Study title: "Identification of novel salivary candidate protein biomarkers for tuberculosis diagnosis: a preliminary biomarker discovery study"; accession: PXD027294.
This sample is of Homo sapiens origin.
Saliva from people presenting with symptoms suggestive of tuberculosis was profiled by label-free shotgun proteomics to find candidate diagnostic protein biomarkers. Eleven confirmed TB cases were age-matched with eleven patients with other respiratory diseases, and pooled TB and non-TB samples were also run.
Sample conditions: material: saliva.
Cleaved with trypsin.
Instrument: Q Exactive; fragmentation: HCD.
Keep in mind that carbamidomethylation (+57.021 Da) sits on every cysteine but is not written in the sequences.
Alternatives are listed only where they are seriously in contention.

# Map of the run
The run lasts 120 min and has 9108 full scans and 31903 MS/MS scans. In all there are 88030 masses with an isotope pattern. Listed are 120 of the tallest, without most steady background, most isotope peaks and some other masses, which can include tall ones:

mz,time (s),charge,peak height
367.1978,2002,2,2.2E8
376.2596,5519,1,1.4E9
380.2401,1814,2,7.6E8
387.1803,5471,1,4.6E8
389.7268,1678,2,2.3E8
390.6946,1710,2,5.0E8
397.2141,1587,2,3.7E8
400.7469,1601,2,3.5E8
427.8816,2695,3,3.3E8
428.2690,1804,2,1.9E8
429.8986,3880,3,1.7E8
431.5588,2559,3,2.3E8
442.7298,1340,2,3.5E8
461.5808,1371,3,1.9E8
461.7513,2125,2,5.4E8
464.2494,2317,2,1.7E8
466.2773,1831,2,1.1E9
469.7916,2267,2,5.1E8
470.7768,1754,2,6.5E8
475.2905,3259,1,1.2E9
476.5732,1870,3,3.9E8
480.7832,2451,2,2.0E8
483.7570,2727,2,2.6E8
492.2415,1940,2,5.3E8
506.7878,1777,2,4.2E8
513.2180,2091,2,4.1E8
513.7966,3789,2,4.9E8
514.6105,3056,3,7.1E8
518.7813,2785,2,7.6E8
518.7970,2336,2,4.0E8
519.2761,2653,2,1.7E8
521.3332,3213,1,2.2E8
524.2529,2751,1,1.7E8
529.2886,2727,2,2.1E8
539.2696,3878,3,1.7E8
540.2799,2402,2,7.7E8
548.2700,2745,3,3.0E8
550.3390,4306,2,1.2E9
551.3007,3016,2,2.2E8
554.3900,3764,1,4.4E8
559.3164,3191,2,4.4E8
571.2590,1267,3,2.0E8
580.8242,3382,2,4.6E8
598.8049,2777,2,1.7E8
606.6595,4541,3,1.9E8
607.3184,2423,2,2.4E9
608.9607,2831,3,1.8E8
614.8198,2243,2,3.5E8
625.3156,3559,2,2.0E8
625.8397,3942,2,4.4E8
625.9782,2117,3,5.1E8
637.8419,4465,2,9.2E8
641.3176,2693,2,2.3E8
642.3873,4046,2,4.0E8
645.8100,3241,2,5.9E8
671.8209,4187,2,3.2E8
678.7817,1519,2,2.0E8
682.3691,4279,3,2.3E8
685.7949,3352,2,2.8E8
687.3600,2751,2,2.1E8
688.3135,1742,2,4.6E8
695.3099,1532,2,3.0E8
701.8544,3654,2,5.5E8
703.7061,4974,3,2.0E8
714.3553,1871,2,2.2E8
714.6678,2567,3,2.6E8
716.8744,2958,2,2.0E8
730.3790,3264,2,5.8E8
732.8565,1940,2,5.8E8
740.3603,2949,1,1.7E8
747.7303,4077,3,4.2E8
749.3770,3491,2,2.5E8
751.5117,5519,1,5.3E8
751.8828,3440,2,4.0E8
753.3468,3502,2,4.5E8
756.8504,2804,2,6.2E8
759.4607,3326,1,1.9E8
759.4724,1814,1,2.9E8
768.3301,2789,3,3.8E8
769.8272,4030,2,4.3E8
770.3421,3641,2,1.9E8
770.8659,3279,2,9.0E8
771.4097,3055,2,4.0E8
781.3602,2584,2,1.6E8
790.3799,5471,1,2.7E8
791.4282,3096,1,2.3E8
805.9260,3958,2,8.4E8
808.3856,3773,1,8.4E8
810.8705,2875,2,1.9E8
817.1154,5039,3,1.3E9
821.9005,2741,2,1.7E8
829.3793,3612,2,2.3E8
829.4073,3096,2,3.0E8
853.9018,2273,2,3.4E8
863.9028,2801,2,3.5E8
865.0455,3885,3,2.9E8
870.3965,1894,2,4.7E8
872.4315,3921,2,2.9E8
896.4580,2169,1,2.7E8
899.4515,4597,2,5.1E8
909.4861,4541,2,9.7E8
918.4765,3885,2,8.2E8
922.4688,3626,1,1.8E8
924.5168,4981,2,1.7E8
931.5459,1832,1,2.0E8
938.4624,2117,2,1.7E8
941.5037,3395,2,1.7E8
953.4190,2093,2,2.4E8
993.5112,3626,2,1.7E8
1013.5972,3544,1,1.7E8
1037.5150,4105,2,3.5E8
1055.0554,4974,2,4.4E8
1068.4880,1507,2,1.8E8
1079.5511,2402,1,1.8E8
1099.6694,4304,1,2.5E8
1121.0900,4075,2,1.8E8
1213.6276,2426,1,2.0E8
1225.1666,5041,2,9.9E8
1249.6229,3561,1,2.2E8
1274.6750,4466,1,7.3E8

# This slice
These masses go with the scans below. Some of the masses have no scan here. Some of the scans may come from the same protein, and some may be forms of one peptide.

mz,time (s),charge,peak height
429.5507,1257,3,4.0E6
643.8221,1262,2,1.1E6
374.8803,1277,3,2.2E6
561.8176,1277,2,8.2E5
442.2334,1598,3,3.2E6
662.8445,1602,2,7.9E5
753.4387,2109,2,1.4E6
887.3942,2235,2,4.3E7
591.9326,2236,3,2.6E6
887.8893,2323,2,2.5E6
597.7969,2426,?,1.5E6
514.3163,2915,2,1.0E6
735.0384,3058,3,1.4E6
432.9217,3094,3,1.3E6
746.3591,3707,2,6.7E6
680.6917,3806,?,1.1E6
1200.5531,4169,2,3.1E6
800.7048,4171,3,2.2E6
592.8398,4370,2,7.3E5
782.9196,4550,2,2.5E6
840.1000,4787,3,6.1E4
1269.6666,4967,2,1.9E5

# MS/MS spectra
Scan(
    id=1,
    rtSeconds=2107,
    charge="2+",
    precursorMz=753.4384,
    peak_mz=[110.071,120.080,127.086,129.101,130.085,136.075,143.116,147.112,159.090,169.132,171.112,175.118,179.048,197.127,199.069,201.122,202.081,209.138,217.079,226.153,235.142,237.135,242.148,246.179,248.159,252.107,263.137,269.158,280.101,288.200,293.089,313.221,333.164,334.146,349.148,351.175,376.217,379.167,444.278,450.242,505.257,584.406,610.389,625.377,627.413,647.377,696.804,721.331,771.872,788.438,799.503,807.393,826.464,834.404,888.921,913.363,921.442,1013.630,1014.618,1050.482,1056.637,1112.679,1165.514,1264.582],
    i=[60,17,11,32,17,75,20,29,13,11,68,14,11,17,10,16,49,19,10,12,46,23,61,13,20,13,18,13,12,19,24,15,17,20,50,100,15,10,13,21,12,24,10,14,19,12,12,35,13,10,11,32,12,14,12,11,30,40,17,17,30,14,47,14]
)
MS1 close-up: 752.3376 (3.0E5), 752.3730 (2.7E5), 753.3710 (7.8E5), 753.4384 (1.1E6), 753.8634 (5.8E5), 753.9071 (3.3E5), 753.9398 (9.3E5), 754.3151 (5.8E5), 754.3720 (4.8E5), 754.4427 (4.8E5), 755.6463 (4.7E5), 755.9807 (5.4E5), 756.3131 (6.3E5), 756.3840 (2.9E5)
What each peak is:
147.112 y1 +K
246.179 y2 +V
627.413 y5 +PK[Carbamyl]I
1056.637 y9
351.175 b3 +VNH
450.242 b4 +V
129.101 y1-H2O
130.085 y1-NH3
610.389 y5-NH3
333.164 b3-H2O
334.146 b3-NH3
110.071 imm H
Sequences that fit:
1. VNHVTLSQPK[Carbamyl]IVK [toss-up, 40%]

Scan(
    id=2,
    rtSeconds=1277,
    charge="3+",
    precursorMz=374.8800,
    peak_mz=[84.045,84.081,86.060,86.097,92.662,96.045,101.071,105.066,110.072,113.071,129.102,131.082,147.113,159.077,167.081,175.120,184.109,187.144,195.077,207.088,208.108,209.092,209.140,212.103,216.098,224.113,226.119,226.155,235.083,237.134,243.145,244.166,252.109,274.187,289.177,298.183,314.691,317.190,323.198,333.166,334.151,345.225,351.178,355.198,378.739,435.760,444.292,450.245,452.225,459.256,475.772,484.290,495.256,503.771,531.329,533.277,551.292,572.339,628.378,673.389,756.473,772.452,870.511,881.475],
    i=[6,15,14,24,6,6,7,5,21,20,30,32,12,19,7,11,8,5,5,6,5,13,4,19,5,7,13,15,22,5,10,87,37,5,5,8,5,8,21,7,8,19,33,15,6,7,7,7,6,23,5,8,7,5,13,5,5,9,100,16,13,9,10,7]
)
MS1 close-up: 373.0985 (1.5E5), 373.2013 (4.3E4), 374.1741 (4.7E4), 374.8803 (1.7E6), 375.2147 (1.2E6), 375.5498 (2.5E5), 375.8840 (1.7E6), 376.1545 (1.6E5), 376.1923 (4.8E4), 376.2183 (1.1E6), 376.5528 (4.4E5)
What each peak is:
147.113 y1 +K
244.166 y2 +P
459.256 y4 +SQ
572.339 y5 +L
673.389 y6 +T
772.452 y7 +V
351.178 b3 +VNH
450.245 b4 +V
551.292 b5 +T
129.102 y1-H2O
226.155 y2-H2O
355.198 y3-NH3
503.771 y9-NH3^2+
333.166 b3-H2O
334.151 b3-NH3
533.277 b5-H2O
452.225 int. NHVT
84.045 imm Q-NH3
84.081 imm K-NH3
86.097 imm L/I
101.071 imm Q
110.072 imm H
Sequences that fit:
1. VNHVTLSQPK [near certain, 99%]

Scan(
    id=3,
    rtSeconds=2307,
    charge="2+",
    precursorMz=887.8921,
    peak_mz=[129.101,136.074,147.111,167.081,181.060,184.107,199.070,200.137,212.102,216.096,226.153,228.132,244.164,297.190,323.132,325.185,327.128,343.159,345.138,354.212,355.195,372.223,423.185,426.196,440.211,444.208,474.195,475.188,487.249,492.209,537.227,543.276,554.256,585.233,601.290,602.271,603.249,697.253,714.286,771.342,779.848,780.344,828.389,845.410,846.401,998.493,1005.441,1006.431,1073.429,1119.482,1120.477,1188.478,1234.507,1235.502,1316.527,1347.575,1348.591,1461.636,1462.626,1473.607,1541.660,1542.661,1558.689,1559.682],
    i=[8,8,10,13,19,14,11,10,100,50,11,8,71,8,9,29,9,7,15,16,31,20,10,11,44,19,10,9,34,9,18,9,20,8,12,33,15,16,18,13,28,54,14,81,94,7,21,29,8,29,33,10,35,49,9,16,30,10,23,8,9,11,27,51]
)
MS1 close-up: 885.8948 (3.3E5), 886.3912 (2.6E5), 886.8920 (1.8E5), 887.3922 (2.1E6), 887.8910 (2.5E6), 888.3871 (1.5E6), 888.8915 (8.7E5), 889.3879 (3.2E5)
What each peak is:
147.111 y1 +K
244.164 y2 +P
372.223 y3 +Q
487.249 y4 +D
601.290 y5 +N
845.410 y7 +PF
1005.441 y8 +C
1119.482 y9 +N
1234.507 y10 +D
1462.626 y12 +N[Deamidated]L
1559.682 y13 +P
780.344 y13^2+
216.096 b2 +SQ
129.101 y1-H2O
226.153 y2-H2O
354.212 y3-H2O
355.195 y3-NH3
828.389 y7-NH3
1541.660 y13-H2O
199.070 b2-NH3
343.159 int. LDN
474.195 int. PFND
1120.477 y9 M+1
1235.502 y10 M+1
1542.661 y13-H2O M+1
Sequences that fit:
1. SQPN[Deamidated]LDNCPFNDQPK [long shot, 35%]
2. SQPNLDN[Deamidated]CPFNDQPK [long shot, 35%]
3. SQPNLDNCPFNDQPK with an M+1 precursor [long shot, 15%]
4. SQPNLDNCPFN[Deamidated]DQPK [long shot, 5%]

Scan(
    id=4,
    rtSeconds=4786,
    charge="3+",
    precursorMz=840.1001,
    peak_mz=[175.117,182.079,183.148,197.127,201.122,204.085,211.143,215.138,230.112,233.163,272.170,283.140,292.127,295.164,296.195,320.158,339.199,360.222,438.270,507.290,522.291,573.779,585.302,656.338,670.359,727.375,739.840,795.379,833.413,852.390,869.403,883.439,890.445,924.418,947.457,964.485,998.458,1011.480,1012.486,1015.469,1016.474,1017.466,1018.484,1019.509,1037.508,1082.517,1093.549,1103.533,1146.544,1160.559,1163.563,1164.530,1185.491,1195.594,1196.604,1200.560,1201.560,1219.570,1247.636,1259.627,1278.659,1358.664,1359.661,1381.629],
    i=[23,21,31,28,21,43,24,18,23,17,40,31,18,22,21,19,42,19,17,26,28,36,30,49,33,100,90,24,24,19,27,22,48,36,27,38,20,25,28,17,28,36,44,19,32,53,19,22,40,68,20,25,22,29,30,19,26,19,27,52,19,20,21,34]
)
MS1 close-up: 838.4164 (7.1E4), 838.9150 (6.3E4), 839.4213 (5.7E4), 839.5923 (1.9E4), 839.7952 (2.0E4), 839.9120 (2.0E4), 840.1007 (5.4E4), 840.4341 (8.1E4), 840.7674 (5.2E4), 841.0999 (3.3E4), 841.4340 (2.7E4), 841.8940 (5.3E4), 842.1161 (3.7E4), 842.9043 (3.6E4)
What each peak is:
360.222 y3 +NVK
507.290 y4 +F
670.359 y5 +Y
833.413 y6 +Y
947.457 y7 +N
1103.533 y9 +GV
1160.559 y10 +G
211.143 b2 +PL
339.199 b3 +Q
438.270 b4 +V
585.302 b5 +M[Oxidation]
656.338 b6 +A
727.375 b7 +A
890.445 b8 +Y
1018.484 b9 +Q
1146.544 b10 +Q
1259.627 b11 +I
183.148 a2
Sequences that fit:
1. PLQVM[Oxidation]AAYQQIVGGVNYYFNVK [near certain, 99%]

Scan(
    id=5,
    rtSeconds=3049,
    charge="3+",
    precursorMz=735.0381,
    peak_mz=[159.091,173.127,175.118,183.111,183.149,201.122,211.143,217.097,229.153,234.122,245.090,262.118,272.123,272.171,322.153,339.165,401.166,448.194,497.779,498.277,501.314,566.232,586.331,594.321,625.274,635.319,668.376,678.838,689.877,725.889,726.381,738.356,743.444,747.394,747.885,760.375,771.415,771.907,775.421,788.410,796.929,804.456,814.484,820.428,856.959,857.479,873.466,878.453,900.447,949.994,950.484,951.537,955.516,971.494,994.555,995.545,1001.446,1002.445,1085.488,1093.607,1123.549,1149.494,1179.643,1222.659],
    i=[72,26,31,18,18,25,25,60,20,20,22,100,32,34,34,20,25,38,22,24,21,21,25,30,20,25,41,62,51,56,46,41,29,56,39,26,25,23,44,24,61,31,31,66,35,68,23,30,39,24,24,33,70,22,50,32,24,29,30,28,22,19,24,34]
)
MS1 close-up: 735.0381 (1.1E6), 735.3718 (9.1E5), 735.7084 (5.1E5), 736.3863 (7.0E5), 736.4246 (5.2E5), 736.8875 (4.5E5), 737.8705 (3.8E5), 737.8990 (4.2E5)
What each peak is:
175.118 y1 +R
272.171 y2 +P
501.314 y4 +TK
743.444 y6 +AK[Carbamyl]
857.479 y7 +N
994.555 y8 +H
497.779 y8^2+
1093.607 y9 +V
1222.659 y10 +E
689.877 y12^2+ +GV
747.394 y13^2+ +D
796.929 y14^2+ +V
878.453 y15^2+ +Y
971.494 y16^2+ +W
262.118 b2 +FN
448.194 b3 +W
788.410 y14-NH3^2+
245.090 b2-NH3
234.122 a2
272.123 int. VDG
401.166 int. DGVE
159.091 imm W
498.277 y8^2+ M+1
Sequences that fit:
1. FNWYVDGVEVHNAK[Carbamyl]TKPR [very likely, 85%]

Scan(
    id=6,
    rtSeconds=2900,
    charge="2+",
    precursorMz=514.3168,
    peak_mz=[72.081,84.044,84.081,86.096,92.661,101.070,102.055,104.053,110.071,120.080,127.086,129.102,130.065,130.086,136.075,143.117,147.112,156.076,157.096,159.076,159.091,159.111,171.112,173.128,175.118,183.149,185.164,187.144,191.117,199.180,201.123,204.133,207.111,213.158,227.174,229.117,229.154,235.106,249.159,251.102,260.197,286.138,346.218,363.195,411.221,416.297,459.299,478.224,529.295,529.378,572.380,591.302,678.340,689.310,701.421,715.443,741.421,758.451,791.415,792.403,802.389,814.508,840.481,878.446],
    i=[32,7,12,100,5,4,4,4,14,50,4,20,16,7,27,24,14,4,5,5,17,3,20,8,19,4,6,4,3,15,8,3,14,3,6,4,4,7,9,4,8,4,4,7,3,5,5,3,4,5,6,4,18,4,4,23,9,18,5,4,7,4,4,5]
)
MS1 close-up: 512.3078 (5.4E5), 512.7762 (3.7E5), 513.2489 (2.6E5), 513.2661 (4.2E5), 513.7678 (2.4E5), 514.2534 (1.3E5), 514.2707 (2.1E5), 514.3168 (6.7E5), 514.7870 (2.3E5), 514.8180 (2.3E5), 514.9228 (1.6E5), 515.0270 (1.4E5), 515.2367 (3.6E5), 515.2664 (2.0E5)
What each peak is:
175.118 y1 +R
346.218 y2 +K[Carbamyl]
459.299 y3 +I
572.380 y4 +I
701.421 y5 +E
758.451 y6 +G
171.112 b2 +GL
741.421 y6-NH3
840.481 y7-NH3
143.117 a2
286.138 int. VGE
72.081 imm V
84.044 imm E-H2O
86.096 imm L/I
102.055 imm E
Sequences that fit:
1. GLVGEIIK[Carbamyl]R [very likely, 90%]

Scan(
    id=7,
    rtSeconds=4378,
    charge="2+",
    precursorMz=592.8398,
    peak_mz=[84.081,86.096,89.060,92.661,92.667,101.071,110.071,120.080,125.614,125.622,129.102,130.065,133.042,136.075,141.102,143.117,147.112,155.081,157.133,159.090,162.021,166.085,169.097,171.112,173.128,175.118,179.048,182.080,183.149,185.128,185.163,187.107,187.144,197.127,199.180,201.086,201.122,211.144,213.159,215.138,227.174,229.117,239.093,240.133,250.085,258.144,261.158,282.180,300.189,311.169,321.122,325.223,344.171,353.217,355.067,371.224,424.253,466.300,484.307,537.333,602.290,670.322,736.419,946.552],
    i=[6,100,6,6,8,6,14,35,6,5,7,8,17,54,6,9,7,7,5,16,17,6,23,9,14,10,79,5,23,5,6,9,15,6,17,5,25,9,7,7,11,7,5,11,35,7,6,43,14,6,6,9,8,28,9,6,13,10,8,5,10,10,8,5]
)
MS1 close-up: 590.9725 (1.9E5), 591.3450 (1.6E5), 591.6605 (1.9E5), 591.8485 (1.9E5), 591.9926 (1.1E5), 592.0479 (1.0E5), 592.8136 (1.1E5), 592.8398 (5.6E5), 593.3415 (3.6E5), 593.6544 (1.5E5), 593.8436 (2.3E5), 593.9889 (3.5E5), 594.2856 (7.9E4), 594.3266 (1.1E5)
What each peak is:
179.048 y1 +C
250.085 y2 +A
321.122 y3 +A
602.290 y6 +PAL
187.107 b2 +VS
300.189 b3 +L
169.097 b2-H2O
282.180 b3-H2O
240.133 int. APA
353.217 int. LAPA
424.253 int. PALAA
86.096 imm L/I
133.042 imm C(cam)
Sequences that fit:
1. VSLVLAPALAAC [near certain, 99%]

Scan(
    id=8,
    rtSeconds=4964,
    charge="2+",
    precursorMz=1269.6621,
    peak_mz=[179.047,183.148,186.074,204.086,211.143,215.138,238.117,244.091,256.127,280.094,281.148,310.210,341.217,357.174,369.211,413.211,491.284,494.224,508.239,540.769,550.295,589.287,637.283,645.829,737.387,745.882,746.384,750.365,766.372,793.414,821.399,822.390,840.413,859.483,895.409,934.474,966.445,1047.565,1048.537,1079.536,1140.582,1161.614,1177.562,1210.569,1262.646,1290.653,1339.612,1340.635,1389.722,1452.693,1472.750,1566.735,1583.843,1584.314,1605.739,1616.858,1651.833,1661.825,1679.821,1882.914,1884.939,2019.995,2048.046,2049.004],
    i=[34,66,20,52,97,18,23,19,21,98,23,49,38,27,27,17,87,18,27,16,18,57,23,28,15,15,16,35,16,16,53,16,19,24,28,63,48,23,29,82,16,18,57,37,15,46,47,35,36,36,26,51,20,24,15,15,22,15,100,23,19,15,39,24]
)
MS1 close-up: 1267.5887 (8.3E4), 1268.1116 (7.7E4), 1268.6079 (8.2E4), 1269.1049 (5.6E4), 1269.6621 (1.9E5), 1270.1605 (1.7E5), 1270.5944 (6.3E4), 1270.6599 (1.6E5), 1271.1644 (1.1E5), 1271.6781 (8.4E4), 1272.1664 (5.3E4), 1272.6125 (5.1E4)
What each peak is:
281.148 y2 +VY
491.284 y4 +PI
859.483 y8
550.295 b5
766.372 b7 +SE
895.409 b8 +E
966.445 b9 +A
1079.536 b10 +I
1210.569 b11 +M
1339.612 b12 +E
1452.693 b13 +L
1566.735 b14 +N
1679.821 b15 +L
840.413 b15^2+
1884.939 y17-NH3
1651.833 a15
238.117 int. PTG-H2O
256.127 int. PTG
310.210 int. PIV
341.217 int. LNL
357.174 int. ELN
369.211 int. LPTG
Sequences that fit:
1. HLEGLSEEAIMELNLPTGIPIVY [near certain, 99%]

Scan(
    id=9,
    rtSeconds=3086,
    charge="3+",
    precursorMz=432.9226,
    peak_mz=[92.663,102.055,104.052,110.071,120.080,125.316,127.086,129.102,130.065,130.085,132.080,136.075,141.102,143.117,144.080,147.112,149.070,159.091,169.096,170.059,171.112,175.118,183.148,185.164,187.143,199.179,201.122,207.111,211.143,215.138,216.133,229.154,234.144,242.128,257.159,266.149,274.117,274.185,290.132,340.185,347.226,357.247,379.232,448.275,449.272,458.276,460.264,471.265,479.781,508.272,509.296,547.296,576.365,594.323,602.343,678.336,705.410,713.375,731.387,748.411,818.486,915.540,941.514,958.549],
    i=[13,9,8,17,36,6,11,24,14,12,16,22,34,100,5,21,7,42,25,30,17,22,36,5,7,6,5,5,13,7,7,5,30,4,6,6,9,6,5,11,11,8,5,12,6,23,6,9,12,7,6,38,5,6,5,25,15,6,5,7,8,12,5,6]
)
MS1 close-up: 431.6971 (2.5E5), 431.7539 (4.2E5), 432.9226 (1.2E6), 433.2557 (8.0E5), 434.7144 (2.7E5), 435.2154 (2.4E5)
What each peak is: no assignments
Sequences that fit: unassigned

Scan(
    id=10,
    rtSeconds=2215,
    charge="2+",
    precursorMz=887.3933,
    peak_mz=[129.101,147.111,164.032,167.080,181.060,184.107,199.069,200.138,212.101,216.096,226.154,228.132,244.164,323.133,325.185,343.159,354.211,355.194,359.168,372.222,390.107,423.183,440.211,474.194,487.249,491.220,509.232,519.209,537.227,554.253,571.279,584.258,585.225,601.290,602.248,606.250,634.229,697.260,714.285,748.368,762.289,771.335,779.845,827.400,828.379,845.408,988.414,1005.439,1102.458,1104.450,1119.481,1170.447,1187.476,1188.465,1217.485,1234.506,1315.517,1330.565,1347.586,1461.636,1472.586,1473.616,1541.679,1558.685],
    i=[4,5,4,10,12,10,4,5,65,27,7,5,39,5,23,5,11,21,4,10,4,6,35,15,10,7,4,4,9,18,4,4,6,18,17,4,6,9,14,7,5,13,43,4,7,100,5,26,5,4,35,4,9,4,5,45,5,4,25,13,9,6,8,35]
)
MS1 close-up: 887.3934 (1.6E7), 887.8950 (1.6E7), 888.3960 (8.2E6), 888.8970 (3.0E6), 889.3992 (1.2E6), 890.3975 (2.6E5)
What each peak is:
147.111 y1 +K
244.164 y2 +P
372.222 y3 +Q
487.249 y4 +D
601.290 y5 +N
845.408 y7 +PF
1005.439 y8 +C
1119.481 y9 +N
1234.506 y10 +D
1347.586 y11 +L
1461.636 y12 +N
1558.685 y13 +P
779.845 y13^2+
216.096 b2 +SQ
129.101 y1-H2O
226.154 y2-H2O
354.211 y3-H2O
355.194 y3-NH3
584.258 y5-NH3
827.400 y7-H2O
828.379 y7-NH3
988.414 y8-NH3
1102.458 y9-NH3
1217.485 y10-NH3
1330.565 y11-NH3
771.335 y13-NH3^2+
199.069 b2-NH3
184.107 int. PN-CO
200.138 int. NL-CO
212.101 int. PN
228.132 int. NL
325.185 int. PNL
343.159 int. NLD
359.168 int. PFN
390.107 int. DNC
440.211 int. PNLD
474.194 int. PFND
554.253 int. PNLDN
602.248 int. PFNDQ
714.285 int. PNLDNC
Sequences that fit:
1. SQPNLDNCPFNDQPK [near certain, 99%]

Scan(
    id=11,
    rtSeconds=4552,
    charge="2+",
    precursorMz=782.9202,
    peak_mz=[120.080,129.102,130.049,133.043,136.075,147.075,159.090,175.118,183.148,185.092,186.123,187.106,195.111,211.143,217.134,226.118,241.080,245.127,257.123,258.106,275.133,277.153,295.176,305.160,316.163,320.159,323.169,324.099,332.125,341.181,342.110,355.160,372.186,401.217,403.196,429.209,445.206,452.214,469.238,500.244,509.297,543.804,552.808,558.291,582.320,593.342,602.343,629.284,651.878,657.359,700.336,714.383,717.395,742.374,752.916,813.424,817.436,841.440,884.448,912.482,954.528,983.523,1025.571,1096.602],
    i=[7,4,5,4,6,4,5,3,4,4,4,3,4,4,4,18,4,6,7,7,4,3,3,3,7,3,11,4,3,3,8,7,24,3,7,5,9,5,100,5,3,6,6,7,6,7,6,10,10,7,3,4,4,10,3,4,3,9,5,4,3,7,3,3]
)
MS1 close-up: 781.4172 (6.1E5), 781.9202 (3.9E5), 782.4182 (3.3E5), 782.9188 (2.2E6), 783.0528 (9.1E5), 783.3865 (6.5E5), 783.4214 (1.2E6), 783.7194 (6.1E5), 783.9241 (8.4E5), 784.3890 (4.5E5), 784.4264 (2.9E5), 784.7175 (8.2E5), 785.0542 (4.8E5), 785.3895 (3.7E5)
What each peak is:
147.075 y1 +Q
275.133 y2 +Q
372.186 y3 +P
469.238 y4 +P
582.320 y5 +L
884.448 b9
983.523 b10 +V
1096.602 b11 +L
130.049 y1-NH3
257.123 y2-H2O
258.106 y2-NH3
355.160 y3-NH3
452.214 y4-NH3
183.148 int. LP-CO
185.092 int. PS
195.111 int. PP
211.143 int. LP
217.134 int. PF-CO
226.118 int. PQ
245.127 int. PF
316.163 int. PFA
323.169 int. PPQ
403.196 int. SPFA
429.209 int. PSPF
445.206 int. PFAE
558.291 int. PFAEL
657.359 int. PFAELV
120.080 imm F
Sequences that fit:
1. AAPSPFAELVLPPQQ [very likely, 90%]

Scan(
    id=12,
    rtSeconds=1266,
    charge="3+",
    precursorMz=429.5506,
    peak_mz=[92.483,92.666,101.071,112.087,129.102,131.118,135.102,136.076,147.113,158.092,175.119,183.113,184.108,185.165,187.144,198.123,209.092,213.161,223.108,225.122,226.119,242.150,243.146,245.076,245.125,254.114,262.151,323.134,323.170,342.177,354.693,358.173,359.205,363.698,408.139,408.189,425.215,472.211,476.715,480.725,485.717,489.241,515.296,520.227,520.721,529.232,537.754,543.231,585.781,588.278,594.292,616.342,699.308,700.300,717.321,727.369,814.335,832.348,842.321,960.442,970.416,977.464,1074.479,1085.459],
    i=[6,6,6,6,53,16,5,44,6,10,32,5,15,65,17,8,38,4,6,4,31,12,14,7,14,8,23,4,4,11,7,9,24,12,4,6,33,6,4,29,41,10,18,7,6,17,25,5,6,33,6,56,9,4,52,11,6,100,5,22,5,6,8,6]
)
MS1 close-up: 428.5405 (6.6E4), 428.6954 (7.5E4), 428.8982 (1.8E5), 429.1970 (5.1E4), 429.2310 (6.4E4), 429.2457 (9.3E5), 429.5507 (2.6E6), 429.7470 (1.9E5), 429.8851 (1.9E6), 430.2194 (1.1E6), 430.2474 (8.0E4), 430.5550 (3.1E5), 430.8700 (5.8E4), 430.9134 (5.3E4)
What each peak is:
175.119 y1 +R
262.151 y2 +S
425.215 y3 +Y
588.278 y4 +Y
717.321 y5 +E
832.348 y6 +D
960.442 y7 +K
480.725 y7^2+
1074.479 y8 +N
594.292 y9^2+ +I
213.161 b2 +VI
158.092 y1-NH3
245.125 y2-NH3
408.189 y3-NH3
699.308 y5-H2O
700.300 y5-NH3
814.335 y6-H2O
472.211 y7-NH3^2+
529.232 y8-NH3^2+
585.781 y9-NH3^2+
185.165 a2
243.146 int. NK
245.076 int. DE
358.173 int. NKD
408.139 int. DEY
112.087 imm R-NH3
136.076 imm Y
Sequences that fit:
1. VINKDEYYSR [near certain, 99%]

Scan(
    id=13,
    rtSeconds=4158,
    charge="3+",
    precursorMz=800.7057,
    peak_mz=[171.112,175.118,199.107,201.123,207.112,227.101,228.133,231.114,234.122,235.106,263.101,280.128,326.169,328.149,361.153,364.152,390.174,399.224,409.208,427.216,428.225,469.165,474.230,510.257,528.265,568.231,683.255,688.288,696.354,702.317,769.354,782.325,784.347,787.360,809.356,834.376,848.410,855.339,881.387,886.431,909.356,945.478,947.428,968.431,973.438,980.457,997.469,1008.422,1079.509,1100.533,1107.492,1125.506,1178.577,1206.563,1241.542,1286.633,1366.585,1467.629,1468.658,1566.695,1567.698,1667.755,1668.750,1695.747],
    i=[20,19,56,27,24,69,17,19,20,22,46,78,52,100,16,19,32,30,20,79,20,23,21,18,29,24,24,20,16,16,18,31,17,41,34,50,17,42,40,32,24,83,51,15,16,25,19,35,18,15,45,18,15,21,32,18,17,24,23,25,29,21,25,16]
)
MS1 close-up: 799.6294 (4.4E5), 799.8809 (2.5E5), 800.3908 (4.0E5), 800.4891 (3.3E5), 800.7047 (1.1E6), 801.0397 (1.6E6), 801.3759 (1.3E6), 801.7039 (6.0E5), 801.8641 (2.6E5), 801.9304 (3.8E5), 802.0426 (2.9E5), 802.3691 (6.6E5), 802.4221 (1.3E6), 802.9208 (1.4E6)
What each peak is:
280.128 y2 +FN
199.107 b2 +TP
328.149 b3 +E
427.216 b4 +V
528.265 b5 +T
688.288 b6 +C
787.360 b7 +V
886.431 b8 +V
1100.533 b10 +VD
1286.633 b12 +VS
1667.755 b15 +HED
834.376 b15^2+
947.428 b17^2+ +PE
263.101 y2-NH3
390.174 y3-H2O
409.208 b4-H2O
510.257 b5-H2O
769.354 b7-H2O
1125.506 b20-H2O^2+
171.112 a2
399.224 a4
326.169 int. PEV
361.153 int. VTC
469.165 int. SHED
1668.750 b15 M+1
Sequences that fit:
1. TPEVTCVVVDVSHEDPEVQFN [near certain, 99%]

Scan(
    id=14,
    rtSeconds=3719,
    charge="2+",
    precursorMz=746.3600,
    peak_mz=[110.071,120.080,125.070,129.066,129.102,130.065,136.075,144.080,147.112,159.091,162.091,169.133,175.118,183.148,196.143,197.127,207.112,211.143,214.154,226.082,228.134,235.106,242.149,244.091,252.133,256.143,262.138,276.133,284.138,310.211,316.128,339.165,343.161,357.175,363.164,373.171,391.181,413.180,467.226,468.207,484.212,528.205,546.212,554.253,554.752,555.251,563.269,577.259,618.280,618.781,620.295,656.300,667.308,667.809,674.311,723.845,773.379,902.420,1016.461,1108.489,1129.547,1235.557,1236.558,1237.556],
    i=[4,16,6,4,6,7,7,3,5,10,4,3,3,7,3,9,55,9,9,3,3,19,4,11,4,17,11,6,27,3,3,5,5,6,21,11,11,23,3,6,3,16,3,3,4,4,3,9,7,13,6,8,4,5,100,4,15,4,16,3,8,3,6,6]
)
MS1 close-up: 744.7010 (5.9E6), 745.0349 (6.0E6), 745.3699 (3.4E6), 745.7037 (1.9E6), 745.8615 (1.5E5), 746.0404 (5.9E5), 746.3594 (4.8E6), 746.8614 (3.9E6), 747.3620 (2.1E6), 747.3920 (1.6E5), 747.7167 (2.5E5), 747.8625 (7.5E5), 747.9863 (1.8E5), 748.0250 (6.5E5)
What each peak is:
147.112 y1 +K
262.138 y2 +D
391.181 y3 +E
577.259 y4 +W
674.311 y5 +P
773.379 y6 +V
902.420 y7 +E
1016.461 y8 +N
1129.547 y9 +I
235.106 b2 +SF
363.164 b3 +Q
129.102 y1-H2O
373.171 y3-H2O
656.300 y5-H2O
620.295 y10-H2O^2+
207.112 a2
169.133 int. VP-CO
197.127 int. VP
214.154 int. QI-CO
226.082 int. NE-H2O
228.134 int. IN
242.149 int. QI
244.091 int. NE
256.143 int. PW-CO
276.133 int. FQ
284.138 int. PW
316.128 int. WE
339.165 int. INE-H2O
343.161 int. NEV
357.175 int. INE
413.180 int. PWE
528.205 int. PWED
120.080 imm F
159.091 imm W
Sequences that fit:
1. SFQINEVPWEDK [near certain, 99%]

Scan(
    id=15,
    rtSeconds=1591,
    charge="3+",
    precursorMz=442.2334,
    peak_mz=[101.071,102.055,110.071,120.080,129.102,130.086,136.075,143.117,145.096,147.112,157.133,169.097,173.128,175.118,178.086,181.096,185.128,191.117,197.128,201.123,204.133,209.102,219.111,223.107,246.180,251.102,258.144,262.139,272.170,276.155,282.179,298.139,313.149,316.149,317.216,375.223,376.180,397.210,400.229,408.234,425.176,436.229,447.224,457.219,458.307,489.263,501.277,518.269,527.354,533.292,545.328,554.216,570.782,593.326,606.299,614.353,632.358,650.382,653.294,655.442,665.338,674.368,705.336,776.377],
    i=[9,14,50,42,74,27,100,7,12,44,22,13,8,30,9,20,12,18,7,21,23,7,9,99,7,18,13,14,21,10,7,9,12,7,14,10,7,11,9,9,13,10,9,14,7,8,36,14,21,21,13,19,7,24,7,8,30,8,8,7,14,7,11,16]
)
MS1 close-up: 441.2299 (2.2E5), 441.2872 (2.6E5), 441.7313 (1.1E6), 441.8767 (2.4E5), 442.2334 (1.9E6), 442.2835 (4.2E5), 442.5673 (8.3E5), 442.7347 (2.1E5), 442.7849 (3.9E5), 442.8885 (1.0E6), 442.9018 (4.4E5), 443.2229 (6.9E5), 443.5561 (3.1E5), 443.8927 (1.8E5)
What each peak is:
147.112 y1 +K
262.139 y2 +D
376.180 y3 +N
489.263 y4 +L
705.336 y6 +TD
776.377 y7 +A
457.219 y8^2+ +H
570.782 y11^2+ +GGI
606.299 y12^2+ +A
185.128 b2 +LA
129.102 y1-H2O
130.086 y1-NH3
157.133 a2
436.229 prec-H2O^3+
425.176 int. HATD
110.071 imm H
Sequences that fit:
1. LAGGIHATDLNDK [near certain, 99%]

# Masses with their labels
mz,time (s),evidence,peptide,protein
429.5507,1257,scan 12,VINKDEYYSR,CST5
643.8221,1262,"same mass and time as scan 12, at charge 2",VINKDEYYSR,CST5
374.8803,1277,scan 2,VNHVTLSQPK,B2M
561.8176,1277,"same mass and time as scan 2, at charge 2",VNHVTLSQPK,B2M
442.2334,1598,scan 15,LAGGIHATDLNDK,CST5
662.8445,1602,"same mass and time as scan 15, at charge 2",LAGGIHATDLNDK,CST5
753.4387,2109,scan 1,VNHVTLSQPK[Carbamyl]IVK (only a guess),"B2M, if the peptide is right"
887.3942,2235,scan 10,SQPNLDNCPFNDQPK,CST5
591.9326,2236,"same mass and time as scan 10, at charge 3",SQPNLDNCPFNDQPK,CST5
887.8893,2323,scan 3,SQPN[Deamidated]LDNCPFNDQPK (modification uncertain),CST5
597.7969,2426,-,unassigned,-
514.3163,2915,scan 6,GLVGEIIK[Carbamyl]R,NME1 (or a close relative)
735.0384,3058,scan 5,FNWYVDGVEVHNAK[Carbamyl]TKPR,Immunoglobulin gamma-1 heavy chain (P0DOX5) (or a close relative)
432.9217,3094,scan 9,unassigned,-
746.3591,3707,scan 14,SFQINEVPWEDK,CST5
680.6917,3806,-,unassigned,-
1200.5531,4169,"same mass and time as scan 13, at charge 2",TPEVTCVVVDVSHEDPEVQFN,IGHG2
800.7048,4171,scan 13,TPEVTCVVVDVSHEDPEVQFN,IGHG2
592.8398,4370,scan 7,VSLVLAPALAAC,TYMP
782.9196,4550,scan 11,AAPSPFAELVLPPQQ,TYMP
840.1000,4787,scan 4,PLQVM[Oxidation]AAYQQIVGGVNYYFNVK,CST5
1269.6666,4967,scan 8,HLEGLSEEAIMELNLPTGIPIVY,PGAM1

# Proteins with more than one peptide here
- Scans 3, 4, 10, 12, 14 and 15: 5 peptides of Cystatin-D (CST5, P28325). These scans cover residues 30-42, 58-89, 98-112 and 120-131 of its 142 residues.
- Scans 7 and 11: 2 peptides of Thymidine phosphorylase (TYMP, P19971). These scans cover residues 125-136 and 468-482 of its 482 residues.